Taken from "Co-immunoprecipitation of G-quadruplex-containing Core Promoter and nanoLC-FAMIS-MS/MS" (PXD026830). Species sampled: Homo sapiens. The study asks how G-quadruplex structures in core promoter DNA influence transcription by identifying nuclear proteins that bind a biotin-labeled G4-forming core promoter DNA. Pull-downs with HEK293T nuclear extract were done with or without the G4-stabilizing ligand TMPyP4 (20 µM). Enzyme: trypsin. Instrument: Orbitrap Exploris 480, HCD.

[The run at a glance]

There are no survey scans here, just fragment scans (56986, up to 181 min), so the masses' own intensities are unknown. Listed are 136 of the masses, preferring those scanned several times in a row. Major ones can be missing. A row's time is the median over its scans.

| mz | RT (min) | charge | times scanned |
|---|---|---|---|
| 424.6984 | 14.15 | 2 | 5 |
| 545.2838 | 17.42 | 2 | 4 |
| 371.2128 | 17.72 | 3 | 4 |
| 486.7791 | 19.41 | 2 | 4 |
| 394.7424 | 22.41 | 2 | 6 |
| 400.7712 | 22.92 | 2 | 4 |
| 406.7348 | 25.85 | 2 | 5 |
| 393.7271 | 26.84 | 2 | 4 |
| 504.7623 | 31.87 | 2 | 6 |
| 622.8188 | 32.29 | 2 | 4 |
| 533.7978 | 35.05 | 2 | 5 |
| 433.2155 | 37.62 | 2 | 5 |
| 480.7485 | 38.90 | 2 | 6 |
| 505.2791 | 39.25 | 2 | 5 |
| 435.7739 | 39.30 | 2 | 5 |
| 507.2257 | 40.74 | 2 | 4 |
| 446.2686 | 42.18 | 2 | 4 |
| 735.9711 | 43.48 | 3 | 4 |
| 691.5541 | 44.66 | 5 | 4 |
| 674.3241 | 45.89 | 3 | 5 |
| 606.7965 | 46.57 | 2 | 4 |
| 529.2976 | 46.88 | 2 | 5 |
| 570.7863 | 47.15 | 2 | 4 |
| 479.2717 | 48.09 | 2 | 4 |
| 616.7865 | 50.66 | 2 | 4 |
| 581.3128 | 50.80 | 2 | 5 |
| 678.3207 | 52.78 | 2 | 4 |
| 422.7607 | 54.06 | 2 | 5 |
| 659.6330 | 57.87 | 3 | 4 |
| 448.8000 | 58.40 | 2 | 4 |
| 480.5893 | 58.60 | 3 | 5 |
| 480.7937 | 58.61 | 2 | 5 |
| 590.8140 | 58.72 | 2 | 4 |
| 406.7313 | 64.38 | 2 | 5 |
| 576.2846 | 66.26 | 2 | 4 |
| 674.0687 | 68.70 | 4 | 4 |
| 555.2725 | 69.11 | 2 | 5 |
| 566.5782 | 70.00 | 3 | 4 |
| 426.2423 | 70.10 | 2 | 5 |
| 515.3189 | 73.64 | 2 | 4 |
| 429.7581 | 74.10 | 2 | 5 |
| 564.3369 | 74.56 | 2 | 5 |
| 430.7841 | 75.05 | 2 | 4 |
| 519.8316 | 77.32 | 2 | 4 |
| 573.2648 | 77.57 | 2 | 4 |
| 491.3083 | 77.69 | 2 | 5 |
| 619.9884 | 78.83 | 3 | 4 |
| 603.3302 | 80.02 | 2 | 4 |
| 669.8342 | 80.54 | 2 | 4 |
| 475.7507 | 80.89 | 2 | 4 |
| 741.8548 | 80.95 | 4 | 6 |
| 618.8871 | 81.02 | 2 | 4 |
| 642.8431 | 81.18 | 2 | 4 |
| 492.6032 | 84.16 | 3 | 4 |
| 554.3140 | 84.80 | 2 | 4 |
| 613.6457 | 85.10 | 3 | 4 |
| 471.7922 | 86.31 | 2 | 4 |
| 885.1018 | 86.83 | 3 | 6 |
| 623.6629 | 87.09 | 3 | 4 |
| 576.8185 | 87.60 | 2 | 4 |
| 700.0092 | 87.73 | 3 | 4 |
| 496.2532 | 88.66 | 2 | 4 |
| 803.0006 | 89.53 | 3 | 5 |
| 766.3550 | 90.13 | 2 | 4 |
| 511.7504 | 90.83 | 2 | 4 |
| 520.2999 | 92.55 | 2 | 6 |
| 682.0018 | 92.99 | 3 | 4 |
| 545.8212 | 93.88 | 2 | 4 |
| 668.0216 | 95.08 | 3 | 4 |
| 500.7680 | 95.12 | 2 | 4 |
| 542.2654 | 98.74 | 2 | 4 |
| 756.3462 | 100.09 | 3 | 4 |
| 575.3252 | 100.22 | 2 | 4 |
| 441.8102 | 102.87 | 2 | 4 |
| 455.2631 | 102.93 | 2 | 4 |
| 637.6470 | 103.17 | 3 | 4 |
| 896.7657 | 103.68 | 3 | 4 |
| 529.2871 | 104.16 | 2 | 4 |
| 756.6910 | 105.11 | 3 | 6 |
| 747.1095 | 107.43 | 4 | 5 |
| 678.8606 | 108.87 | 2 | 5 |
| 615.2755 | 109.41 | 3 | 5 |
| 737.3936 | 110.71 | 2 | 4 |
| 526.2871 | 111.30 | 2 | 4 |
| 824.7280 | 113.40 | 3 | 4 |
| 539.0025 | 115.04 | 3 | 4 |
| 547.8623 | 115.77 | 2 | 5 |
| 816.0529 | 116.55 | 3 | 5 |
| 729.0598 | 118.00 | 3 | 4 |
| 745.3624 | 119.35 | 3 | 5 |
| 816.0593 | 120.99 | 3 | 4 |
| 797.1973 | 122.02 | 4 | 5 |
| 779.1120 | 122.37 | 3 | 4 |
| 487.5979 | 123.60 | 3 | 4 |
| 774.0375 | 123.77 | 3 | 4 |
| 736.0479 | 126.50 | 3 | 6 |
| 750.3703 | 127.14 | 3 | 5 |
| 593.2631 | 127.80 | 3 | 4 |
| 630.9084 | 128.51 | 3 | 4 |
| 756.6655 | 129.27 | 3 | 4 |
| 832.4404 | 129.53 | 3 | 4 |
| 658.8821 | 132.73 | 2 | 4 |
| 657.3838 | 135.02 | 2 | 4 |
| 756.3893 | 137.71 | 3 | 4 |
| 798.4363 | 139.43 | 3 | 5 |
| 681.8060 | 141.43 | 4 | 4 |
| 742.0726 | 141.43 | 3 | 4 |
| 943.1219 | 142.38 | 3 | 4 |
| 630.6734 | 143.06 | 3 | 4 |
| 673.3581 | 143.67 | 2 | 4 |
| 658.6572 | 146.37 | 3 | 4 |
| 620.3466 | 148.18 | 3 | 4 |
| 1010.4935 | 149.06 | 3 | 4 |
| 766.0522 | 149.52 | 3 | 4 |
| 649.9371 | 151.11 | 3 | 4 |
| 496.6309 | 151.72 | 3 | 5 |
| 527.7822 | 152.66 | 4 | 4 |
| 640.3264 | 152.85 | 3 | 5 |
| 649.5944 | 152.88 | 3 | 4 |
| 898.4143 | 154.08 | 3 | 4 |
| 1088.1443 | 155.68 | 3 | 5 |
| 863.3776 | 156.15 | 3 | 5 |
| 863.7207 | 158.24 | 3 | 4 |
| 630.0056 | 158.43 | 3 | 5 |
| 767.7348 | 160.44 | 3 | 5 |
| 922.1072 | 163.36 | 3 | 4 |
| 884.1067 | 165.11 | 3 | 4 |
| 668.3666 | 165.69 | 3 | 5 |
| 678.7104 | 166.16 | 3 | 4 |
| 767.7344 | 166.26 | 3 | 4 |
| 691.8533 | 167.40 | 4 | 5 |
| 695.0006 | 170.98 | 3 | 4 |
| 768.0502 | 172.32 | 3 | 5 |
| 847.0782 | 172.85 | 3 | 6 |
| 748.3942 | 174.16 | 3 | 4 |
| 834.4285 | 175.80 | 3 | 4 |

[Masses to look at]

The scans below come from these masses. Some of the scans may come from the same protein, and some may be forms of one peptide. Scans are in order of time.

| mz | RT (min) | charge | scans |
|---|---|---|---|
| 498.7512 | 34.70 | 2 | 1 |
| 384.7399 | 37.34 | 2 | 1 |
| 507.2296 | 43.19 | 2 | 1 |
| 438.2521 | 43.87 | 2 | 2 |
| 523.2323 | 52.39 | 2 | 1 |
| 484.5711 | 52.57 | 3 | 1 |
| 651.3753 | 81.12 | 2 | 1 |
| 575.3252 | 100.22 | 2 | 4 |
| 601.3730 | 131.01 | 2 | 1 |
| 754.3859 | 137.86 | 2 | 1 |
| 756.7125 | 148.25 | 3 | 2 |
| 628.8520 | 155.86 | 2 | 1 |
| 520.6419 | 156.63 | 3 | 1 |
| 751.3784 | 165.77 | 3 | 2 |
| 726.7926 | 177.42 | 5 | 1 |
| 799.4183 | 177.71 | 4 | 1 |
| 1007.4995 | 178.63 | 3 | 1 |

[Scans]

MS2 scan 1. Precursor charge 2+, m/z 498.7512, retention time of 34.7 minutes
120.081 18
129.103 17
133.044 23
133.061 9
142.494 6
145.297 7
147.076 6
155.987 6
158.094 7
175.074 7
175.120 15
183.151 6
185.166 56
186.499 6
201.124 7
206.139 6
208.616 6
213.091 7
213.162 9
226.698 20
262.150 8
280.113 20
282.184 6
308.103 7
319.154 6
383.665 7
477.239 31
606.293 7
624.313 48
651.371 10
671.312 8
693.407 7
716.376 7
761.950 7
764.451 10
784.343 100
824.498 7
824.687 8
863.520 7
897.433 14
Candidates, best first:
1. VLC(cam)FTNSR	99%
Fragment matches:
120.081 18 imm(F)
129.103 17 unknown
133.044 23 imm(C(cam))
133.061 9 unknown
142.494 6 unknown
145.297 7 unknown
147.076 6 unknown
155.987 6 unknown
158.094 7 y1-17
175.074 7 unknown
175.120 15 y1
183.151 6 unknown
185.166 56 a2
186.499 6 unknown
201.124 7 unknown
206.139 6 unknown
208.616 6 unknown
213.091 7 unknown
213.162 9 b2
226.698 20 unknown
262.150 8 y2
280.113 20 unknown
282.184 6 unknown
308.103 7 unknown
319.154 6 unknown
383.665 7 y6-18^2
477.239 31 y4
606.293 7 y5-18
624.313 48 y5
651.371 10 unknown
671.312 8 unknown
693.407 7 unknown
716.376 7 unknown
761.950 7 unknown
764.451 10 unknown
784.343 100 y6
824.498 7 unknown
824.687 8 unknown
863.520 7 unknown
897.433 14 y7

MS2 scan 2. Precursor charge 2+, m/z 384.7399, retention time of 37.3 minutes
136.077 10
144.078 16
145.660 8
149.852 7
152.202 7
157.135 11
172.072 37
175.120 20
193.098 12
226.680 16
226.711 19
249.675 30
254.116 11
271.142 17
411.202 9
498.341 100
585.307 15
Candidates, best first:
1. NGVPLLR	75%
2. NGVPLIR	10%
Fragment matches for the first candidate:
136.077 10 unknown
144.078 16 a2
145.660 8 unknown
149.852 7 unknown
152.202 7 unknown
157.135 11 unknown
172.072 37 b2
175.120 20 y1
193.098 12 unknown
226.680 16 unknown
226.711 19 unknown
249.675 30 y4^2
254.116 11 b3-17
271.142 17 b3
411.202 9 unknown
498.341 100 y4
585.307 15 unknown

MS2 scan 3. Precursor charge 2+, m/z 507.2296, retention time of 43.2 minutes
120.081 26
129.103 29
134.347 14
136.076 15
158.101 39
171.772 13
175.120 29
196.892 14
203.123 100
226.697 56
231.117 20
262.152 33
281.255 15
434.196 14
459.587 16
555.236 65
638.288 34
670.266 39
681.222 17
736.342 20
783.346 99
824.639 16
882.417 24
Candidates, best first:
1. MVLDC(cam)GYR	99%
Fragment matches:
120.081 26 unknown
129.103 29 unknown
134.347 14 unknown
136.076 15 imm(Y)
158.101 39 unknown
171.772 13 unknown
175.120 29 y1
196.892 14 unknown
203.123 100 a2
226.697 56 unknown
231.117 20 b2
262.152 33 unknown
281.255 15 unknown
434.196 14 unknown
459.587 16 unknown
555.236 65 y4
638.288 34 unknown
670.266 39 y5
681.222 17 unknown
736.342 20 unknown
783.346 99 y6
824.639 16 unknown
882.417 24 y7

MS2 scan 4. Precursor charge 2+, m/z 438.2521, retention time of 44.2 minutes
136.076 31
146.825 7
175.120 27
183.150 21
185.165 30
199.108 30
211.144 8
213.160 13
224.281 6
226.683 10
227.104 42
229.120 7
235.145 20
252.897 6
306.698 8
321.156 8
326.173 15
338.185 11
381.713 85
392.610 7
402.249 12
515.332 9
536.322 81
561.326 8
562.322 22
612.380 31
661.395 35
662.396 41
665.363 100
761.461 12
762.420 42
Candidates, best first:
1. LPEVVYR	90%
Fragment matches:
136.076 31 imm(Y)
146.825 7 unknown
175.120 27 y1
183.150 21 a2
185.165 30 unknown
199.108 30 PE-28 internal
211.144 8 b2
213.160 13 unknown
224.281 6 unknown
226.683 10 unknown
227.104 42 PE internal
229.120 7 EV internal
235.145 20 unknown
252.897 6 unknown
306.698 8 unknown
321.156 8 y2-17
326.173 15 PEV internal
338.185 11 y2
381.713 85 y6^2
392.610 7 unknown
402.249 12 unknown
515.332 9 unknown
536.322 81 y4
561.326 8 unknown
562.322 22 unknown
612.380 31 unknown
661.395 35 unknown
662.396 41 unknown
665.363 100 y5
761.461 12 unknown
762.420 42 y6

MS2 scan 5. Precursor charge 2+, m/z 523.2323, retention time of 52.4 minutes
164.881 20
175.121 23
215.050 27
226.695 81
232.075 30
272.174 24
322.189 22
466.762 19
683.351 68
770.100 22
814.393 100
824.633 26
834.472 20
Candidates, best first:
1. AC(cam)MTYFPR	99%
Fragment matches:
164.881 20 unknown
175.121 23 y1
215.050 27 unknown
226.695 81 unknown
232.075 30 b2
272.174 24 y2
322.189 22 unknown
466.762 19 unknown
683.351 68 y5
770.100 22 unknown
814.393 100 y6
824.633 26 unknown
834.472 20 unknown

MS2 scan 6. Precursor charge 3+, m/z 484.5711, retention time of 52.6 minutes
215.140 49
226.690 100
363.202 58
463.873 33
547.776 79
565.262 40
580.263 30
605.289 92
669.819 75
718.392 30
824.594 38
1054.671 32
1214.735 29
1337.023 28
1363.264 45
Candidates, best first:
1. IEDVTPIPSDSTR plus a sodium ion in place of a proton (+21.982 Da), site not determined	40%
Fragment matches:
215.140 49 a2
226.690 100 unknown
363.202 58 y3
463.873 33 unknown
547.776 79 unknown
565.262 40 y5
580.263 30 b5
605.289 92 y11^2
669.819 75 y12^2
718.392 30 unknown
824.594 38 unknown
1054.671 32 unknown
1214.735 29 unknown
1337.023 28 unknown
1363.264 45 unknown

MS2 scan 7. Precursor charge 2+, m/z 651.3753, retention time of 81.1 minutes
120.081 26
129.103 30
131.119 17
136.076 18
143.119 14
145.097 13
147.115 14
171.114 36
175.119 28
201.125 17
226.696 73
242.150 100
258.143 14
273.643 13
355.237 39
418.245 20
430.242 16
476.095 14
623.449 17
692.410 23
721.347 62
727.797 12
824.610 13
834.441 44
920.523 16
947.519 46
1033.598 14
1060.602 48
Candidates, best first:
1. IQLLISTDATAR	99%
Fragment matches:
120.081 26 unknown
129.103 30 unknown
131.119 17 unknown
136.076 18 unknown
143.119 14 unknown
145.097 13 unknown
147.115 14 unknown
171.114 36 unknown
175.119 28 y1
201.125 17 IS internal
226.696 73 unknown
242.150 100 b2
258.143 14 unknown
273.643 13 unknown
355.237 39 b3
418.245 20 y4
430.242 16 unknown
476.095 14 unknown
623.449 17 unknown
692.410 23 unknown
721.347 62 y7
727.797 12 unknown
824.610 13 unknown
834.441 44 y8
920.523 16 unknown
947.519 46 y9
1033.598 14 unknown
1060.602 48 y10

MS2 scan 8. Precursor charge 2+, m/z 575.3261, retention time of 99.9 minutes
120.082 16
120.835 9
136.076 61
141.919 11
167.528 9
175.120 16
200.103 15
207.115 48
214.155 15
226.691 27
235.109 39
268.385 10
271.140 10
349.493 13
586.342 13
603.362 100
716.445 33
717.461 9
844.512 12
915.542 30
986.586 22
Candidates, best first:
1. YAAQLPALFR	99%
Fragment matches:
120.082 16 imm(F)
120.835 9 unknown
136.076 61 imm(Y)
141.919 11 unknown
167.528 9 unknown
175.120 16 y1
200.103 15 AQ internal
207.115 48 a2
214.155 15 unknown
226.691 27 unknown
235.109 39 b2
268.385 10 unknown
271.140 10 AAQ internal
349.493 13 unknown
586.342 13 y5-17
603.362 100 y5
716.445 33 y6
717.461 9 unknown
844.512 12 y7
915.542 30 y8
986.586 22 y9

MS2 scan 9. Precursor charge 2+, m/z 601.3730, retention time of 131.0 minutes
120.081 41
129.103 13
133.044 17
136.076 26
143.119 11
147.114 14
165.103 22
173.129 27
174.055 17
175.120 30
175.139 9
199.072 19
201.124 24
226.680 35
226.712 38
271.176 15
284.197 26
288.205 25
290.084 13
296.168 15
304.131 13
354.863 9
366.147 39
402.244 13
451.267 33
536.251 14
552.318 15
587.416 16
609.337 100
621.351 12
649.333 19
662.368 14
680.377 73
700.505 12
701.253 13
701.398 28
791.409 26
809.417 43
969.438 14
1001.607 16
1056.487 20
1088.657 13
Candidates, best first:
1. LSSDVLTLLIK	80%
Fragment matches:
120.081 41 unknown
129.103 13 y1-18
133.044 17 unknown
136.076 26 unknown
143.119 11 unknown
147.114 14 y1
165.103 22 unknown
173.129 27 a2
174.055 17 unknown
175.120 30 unknown
175.139 9 unknown
199.072 19 unknown
201.124 24 b2
226.680 35 unknown
226.712 38 unknown
271.176 15 unknown
284.197 26 unknown
288.205 25 unknown
290.084 13 unknown
296.168 15 unknown
304.131 13 unknown
354.863 9 unknown
366.147 39 unknown
402.244 13 unknown
451.267 33 unknown
536.251 14 unknown
552.318 15 unknown
587.416 16 y5
609.337 100 unknown
621.351 12 unknown
649.333 19 unknown
662.368 14 unknown
680.377 73 unknown
700.505 12 y6
701.253 13 unknown
701.398 28 unknown
791.409 26 unknown
809.417 43 unknown
969.438 14 unknown
1001.607 16 unknown
1056.487 20 unknown
1088.657 13 y10

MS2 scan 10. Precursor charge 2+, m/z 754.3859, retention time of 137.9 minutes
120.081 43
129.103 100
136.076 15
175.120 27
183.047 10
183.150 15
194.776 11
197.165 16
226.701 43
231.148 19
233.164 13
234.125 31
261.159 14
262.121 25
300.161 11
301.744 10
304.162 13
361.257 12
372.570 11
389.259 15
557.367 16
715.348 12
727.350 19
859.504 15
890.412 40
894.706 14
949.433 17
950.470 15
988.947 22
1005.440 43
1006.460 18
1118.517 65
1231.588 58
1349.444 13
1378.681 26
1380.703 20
Candidates, best first:
1. KFILDYFFEER via the M+1 peak	99%
Fragment matches:
120.081 43 imm(F)
129.103 100 unknown
136.076 15 imm(Y)
175.120 27 y1
183.047 10 unknown
183.150 15 unknown
194.776 11 unknown
197.165 16 unknown
226.701 43 unknown
231.148 19 unknown
233.164 13 unknown
234.125 31 unknown
261.159 14 unknown
262.121 25 unknown
300.161 11 unknown
301.744 10 unknown
304.162 13 y2
361.257 12 a3
372.570 11 unknown
389.259 15 b3
557.367 16 unknown
715.348 12 unknown
727.350 19 y5
859.504 15 unknown
890.412 40 y6
894.706 14 unknown
949.433 17 unknown
950.470 15 unknown
988.947 22 unknown
1005.440 43 y7
1006.460 18 unknown
1118.517 65 y8
1231.588 58 y9
1349.444 13 unknown
1378.681 26 y10
1380.703 20 unknown

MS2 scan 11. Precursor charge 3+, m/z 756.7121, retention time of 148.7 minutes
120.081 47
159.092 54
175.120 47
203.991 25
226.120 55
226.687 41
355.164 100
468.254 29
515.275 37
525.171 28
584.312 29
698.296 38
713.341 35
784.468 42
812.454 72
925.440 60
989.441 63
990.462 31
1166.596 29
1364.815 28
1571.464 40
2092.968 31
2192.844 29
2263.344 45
Candidates, best first:
1. KTEGVSPIPQEIFEYLM(ox)DR	90%
Fragment matches:
120.081 47 imm(F)
159.092 54 unknown
175.120 47 y1
203.991 25 unknown
226.120 55 unknown
226.687 41 unknown
355.164 100 PQE internal
468.254 29 unknown
515.275 37 b5
525.171 28 unknown
584.312 29 b6-18
698.296 38 unknown
713.341 35 y5
784.468 42 unknown
812.454 72 b8
925.440 60 y7-64
989.441 63 y7
990.462 31 unknown
1166.596 29 b11
1364.815 28 unknown
1571.464 40 unknown
2092.968 31 unknown
2192.844 29 unknown
2263.344 45 unknown

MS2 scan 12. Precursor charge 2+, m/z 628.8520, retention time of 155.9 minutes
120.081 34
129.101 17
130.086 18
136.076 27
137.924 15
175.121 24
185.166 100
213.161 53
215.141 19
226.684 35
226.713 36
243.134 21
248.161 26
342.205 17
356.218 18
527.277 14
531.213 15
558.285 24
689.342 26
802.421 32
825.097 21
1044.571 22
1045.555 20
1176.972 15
Candidates, best first:
1. VLELLMYFTK	99%
Fragment matches:
120.081 34 imm(F)
129.101 17 unknown
130.086 18 y1-17
136.076 27 imm(Y)
137.924 15 unknown
175.121 24 unknown
185.166 100 a2
213.161 53 b2
215.141 19 LE-28 internal
226.684 35 unknown
226.713 36 unknown
243.134 21 LE internal
248.161 26 y2
342.205 17 b3
356.218 18 LEL internal
527.277 14 unknown
531.213 15 unknown
558.285 24 unknown
689.342 26 y5
802.421 32 y6
825.097 21 unknown
1044.571 22 unknown
1045.555 20 unknown
1176.972 15 unknown

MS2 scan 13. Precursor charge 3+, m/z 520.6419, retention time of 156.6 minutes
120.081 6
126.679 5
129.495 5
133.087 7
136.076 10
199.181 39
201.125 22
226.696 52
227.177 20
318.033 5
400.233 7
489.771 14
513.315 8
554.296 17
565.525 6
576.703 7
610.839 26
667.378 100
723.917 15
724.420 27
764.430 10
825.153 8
Candidates, best first:
1. LLLLESVSGLLQPR + a sodium ion in place of a proton (+21.982 Da) (site open)	40%
Fragment matches:
120.081 6 unknown
126.679 5 unknown
129.495 5 unknown
133.087 7 unknown
136.076 10 unknown
199.181 39 a2
201.125 22 unknown
226.696 52 unknown
227.177 20 b2
318.033 5 unknown
400.233 7 y3
489.771 14 unknown
513.315 8 y4
554.296 17 y10^2
565.525 6 unknown
576.703 7 unknown
610.839 26 y11^2
667.378 100 y12^2
723.917 15 y13^2
724.420 27 y13^2 M+1
764.430 10 unknown
825.153 8 unknown

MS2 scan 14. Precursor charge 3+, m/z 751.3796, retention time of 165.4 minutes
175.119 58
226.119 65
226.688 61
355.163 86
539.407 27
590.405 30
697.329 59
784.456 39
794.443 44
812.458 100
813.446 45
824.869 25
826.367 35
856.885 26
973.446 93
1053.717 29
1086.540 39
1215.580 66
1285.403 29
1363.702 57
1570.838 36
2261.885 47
Against scan 11, this peptide measures about 16.00 Da lighter. The peaks in common include that scan's b8 and y1. Shifted by that mass: scan 11's y5 to 697.33, y7 to 973.45.
Candidates, best first:
1. KTEGVSPIPQEIFEYLMDR	90%
Fragment matches:
175.119 58 y1
226.119 65 PQ internal
226.688 61 unknown
355.163 86 PQE internal
539.407 27 unknown
590.405 30 unknown
697.329 59 y5
784.456 39 a8
794.443 44 b8-18
812.458 100 b8
813.446 45 unknown
824.869 25 unknown
826.367 35 y6
856.885 26 unknown
973.446 93 y7
1053.717 29 unknown
1086.540 39 y8
1215.580 66 y9
1285.403 29 unknown
1363.702 57 unknown
1570.838 36 unknown
2261.885 47 unknown

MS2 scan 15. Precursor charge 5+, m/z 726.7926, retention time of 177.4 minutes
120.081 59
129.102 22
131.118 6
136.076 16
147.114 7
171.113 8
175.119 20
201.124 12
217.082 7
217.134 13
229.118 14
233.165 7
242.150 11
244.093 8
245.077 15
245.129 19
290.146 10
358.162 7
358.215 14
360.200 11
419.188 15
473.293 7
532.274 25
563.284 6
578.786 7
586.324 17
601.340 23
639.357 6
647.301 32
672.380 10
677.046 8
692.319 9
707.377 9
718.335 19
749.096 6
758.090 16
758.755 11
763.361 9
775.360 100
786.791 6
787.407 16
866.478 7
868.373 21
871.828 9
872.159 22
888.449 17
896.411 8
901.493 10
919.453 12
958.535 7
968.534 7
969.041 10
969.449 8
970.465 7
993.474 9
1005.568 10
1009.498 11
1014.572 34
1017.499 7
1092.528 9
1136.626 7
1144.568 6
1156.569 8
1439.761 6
Candidates, best first:
1. ETVQHSDVLFLAVKPHIIPFILDEIGADIEDR	98%
Fragment matches:
120.081 59 imm(F)
129.102 22 unknown
131.118 6 unknown
136.076 16 unknown
147.114 7 unknown
171.113 8 AV internal
175.119 20 y1
201.124 12 TV internal
217.082 7 DE-28 internal
217.134 13 PF-28 internal
229.118 14 LD internal
233.165 7 unknown
242.150 11 IGA internal
244.093 8 GAD internal
245.077 15 DE internal
245.129 19 PF internal
290.146 10 y2
358.162 7 LDE internal
358.215 14 IPF internal
360.200 11 unknown
419.188 15 y3
473.293 7 unknown
532.274 25 y4
563.284 6 unknown
578.786 7 b10^2
586.324 17 PFILD internal
601.340 23 unknown
639.357 6 unknown
647.301 32 y5
672.380 10 unknown
677.046 8 unknown
692.319 9 unknown
707.377 9 unknown
718.335 19 y6
749.096 6 unknown
758.090 16 b20^3
758.755 11 unknown
763.361 9 unknown
775.360 100 y7
786.791 6 unknown
787.407 16 unknown
866.478 7 unknown
868.373 21 unknown
871.828 9 b23^3
872.159 22 b23^3 M+1
888.449 17 y8
896.411 8 b8
901.493 10 b16^2
919.453 12 unknown
958.535 7 unknown
968.534 7 unknown
969.041 10 unknown
969.449 8 unknown
970.465 7 unknown
993.474 9 unknown
1005.568 10 b18-18^2
1009.498 11 b9
1014.572 34 b18^2
1017.499 7 y9
1092.528 9 unknown
1136.626 7 b20^2
1144.568 6 unknown
1156.569 8 b10
1439.761 6 b13

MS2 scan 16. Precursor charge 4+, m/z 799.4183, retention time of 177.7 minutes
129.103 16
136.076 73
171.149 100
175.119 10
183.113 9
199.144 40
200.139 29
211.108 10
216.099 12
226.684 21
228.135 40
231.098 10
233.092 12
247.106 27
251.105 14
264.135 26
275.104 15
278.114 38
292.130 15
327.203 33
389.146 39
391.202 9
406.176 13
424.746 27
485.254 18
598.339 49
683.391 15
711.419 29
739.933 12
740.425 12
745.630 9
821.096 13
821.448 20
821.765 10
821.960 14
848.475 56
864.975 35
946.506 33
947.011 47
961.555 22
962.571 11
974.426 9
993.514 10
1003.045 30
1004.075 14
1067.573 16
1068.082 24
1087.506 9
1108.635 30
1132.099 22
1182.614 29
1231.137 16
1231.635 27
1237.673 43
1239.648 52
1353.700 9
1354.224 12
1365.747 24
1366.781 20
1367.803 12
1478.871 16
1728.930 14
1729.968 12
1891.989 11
Candidates, best first:
1. VVQYNINTEELYSYLKEFIHILYFR	99%
Fragment matches:
129.103 16 unknown
136.076 73 imm(Y)
171.149 100 a2
175.119 10 y1
183.113 9 unknown
199.144 40 b2
200.139 29 VQ-28 internal
211.108 10 unknown
216.099 12 NT internal
226.684 21 unknown
228.135 40 VQ internal
231.098 10 TE internal
233.092 12 YS-18 internal
247.106 27 unknown
251.105 14 YS internal
264.135 26 QY-28 internal
275.104 15 unknown
278.114 38 YN internal
292.130 15 QY internal
327.203 33 b3
389.146 39 unknown
391.202 9 unknown
406.176 13 QYN internal
424.746 27 y6^2
485.254 18 y3
598.339 49 y4
683.391 15 y10^2
711.419 29 y5
739.933 12 y11^2
740.425 12 unknown
745.630 9 unknown
821.096 13 unknown
821.448 20 y12^2
821.765 10 unknown
821.960 14 unknown
848.475 56 y6
864.975 35 y13^2
946.506 33 y14^2
947.011 47 y14^2 M+1
961.555 22 y7
962.571 11 unknown
974.426 9 unknown
993.514 10 unknown
1003.045 30 y15^2
1004.075 14 unknown
1067.573 16 y16^2
1068.082 24 y16^2 M+1
1087.506 9 unknown
1108.635 30 y8
1132.099 22 y17^2
1182.614 29 y18^2
1231.137 16 y19-17^2
1231.635 27 y19-17^2 M+1
1237.673 43 y9
1239.648 52 y19^2
1353.700 9 unknown
1354.224 12 unknown
1365.747 24 y10
1366.781 20 unknown
1367.803 12 unknown
1478.871 16 y11
1728.930 14 y13
1729.968 12 unknown
1891.989 11 y14

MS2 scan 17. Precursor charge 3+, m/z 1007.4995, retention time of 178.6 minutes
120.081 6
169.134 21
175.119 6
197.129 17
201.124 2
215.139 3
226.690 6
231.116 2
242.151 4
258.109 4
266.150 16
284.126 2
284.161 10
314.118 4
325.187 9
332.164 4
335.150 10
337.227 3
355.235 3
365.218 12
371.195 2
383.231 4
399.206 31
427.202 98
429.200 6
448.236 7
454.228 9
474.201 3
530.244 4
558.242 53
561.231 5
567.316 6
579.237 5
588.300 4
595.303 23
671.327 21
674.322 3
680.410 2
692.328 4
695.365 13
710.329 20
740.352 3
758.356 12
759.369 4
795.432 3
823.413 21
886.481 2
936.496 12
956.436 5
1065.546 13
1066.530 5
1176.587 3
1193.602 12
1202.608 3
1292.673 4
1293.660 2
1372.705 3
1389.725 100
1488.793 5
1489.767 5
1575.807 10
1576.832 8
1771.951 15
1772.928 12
Candidates, best first:
1. C(pyrocam)LGLMLSSEFGAPVSVPVQEILDFIC(cam)R	70%
Fragment matches:
120.081 6 imm(F)
169.134 21 PV-28 internal
175.119 6 y1
197.129 17 PV internal
201.124 2 LS internal
215.139 3 unknown
226.690 6 unknown
231.116 2 unknown
242.151 4 unknown
258.109 4 QE internal
266.150 16 PVS-18 internal
284.126 2 unknown
284.161 10 PVS internal
314.118 4 b3
325.187 9 PVQ internal
332.164 4 MLS internal
335.150 10 y2
337.227 3 unknown
355.235 3 unknown
365.218 12 unknown
371.195 2 QEI internal
383.231 4 PVSV internal
399.206 31 a4
427.202 98 b4
429.200 6 unknown
448.236 7 y3
454.228 9 PVQE internal
474.201 3 unknown
530.244 4 a5
558.242 53 b5
561.231 5 unknown
567.316 6 PVQEI internal
579.237 5 unknown
588.300 4 y9-18^2
595.303 23 y4
671.327 21 b6
674.322 3 unknown
680.410 2 unknown
692.328 4 y5-18
695.365 13 y11^2
710.329 20 y5
740.352 3 b7-18
758.356 12 b7
759.369 4 unknown
795.432 3 unknown
823.413 21 y6
886.481 2 y15^2
936.496 12 y7
956.436 5 b9-18
1065.546 13 y8
1066.530 5 unknown
1176.587 3 y9-17
1193.602 12 y9
1202.608 3 unknown
1292.673 4 y10
1293.660 2 unknown
1372.705 3 y11-17
1389.725 100 y11
1488.793 5 y12
1489.767 5 unknown
1575.807 10 y13
1576.832 8 unknown
1771.951 15 y15
1772.928 12 unknown

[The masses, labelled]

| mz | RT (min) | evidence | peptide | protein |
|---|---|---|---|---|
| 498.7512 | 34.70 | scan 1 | VLC(cam)FTNSR | DDX51 |
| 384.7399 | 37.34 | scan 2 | NGVPLLR (I or L uncertain) | BRPF1 (or a close relative) |
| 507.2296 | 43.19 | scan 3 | MVLDC(cam)GYR | ACTR10 |
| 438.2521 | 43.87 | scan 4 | LPEVVYR | BRPF1 |
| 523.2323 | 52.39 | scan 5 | AC(cam)MTYFPR | PELP1 |
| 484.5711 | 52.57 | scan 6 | IEDVTPIPSDSTR with a sodium ion in place of a proton (+21.982 Da) (unlocalised) (only a guess) | RPS14, if the peptide is right |
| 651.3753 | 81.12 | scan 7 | IQLLISTDATAR | DDX51 |
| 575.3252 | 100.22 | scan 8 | YAAQLPALFR | PELP1 |
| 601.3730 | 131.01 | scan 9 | LSSDVLTLLIK (uncertain) | LONP1, if the peptide is right |
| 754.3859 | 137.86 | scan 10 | KFILDYFFEER via the M+1 peak | CPNE8 |
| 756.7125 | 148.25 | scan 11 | KTEGVSPIPQEIFEYLM(ox)DR | BRPF1 |
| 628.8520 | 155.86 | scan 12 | VLELLMYFTK | NIPBL |
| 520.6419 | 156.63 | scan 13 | LLLLESVSGLLQPR plus a sodium ion in place of a proton (+21.982 Da), site not determined (only a guess) | PELP1, if the peptide is right |
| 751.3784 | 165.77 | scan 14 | KTEGVSPIPQEIFEYLMDR | BRPF1 |
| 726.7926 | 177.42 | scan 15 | ETVQHSDVLFLAVKPHIIPFILDEIGADIEDR | PYCR1 |
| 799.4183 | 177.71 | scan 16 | VVQYNINTEELYSYLKEFIHILYFR | ACTR10 |
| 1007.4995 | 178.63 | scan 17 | C(pyrocam)LGLMLSSEFGAPVSVPVQEILDFIC(cam)R (uncertain) | PELP1, if the peptide is right |

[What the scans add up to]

- Scans 1 and 7: 2 peptides of ATP-dependent RNA helicase DDX51 (DDX51, Q8N8A6). These scans cover residues 507-514 and 556-567 of its 666 residues.
- Scans 2, 4, 11 and 14: 3 peptides of Peregrin (BRPF1, P55201). These scans cover residues 176-182, 233-251 and 552-558 of its 1214 residues. 1 of the peptides could also come from a close relative.
- Scans 3 and 16: 2 peptides of Actin-related protein 10 (ACTR10, Q9NZ32). These scans cover residues 54-78 and 137-144 of its 417 residues.
- Scans 5 and 8: 2 peptides of Proline-, glutamic acid- and leucine-rich protein 1 (PELP1, Q8IZL8). These scans cover residues 161-170 and 201-208 of its 1130 residues. Scans 13 and 17 may belong here too.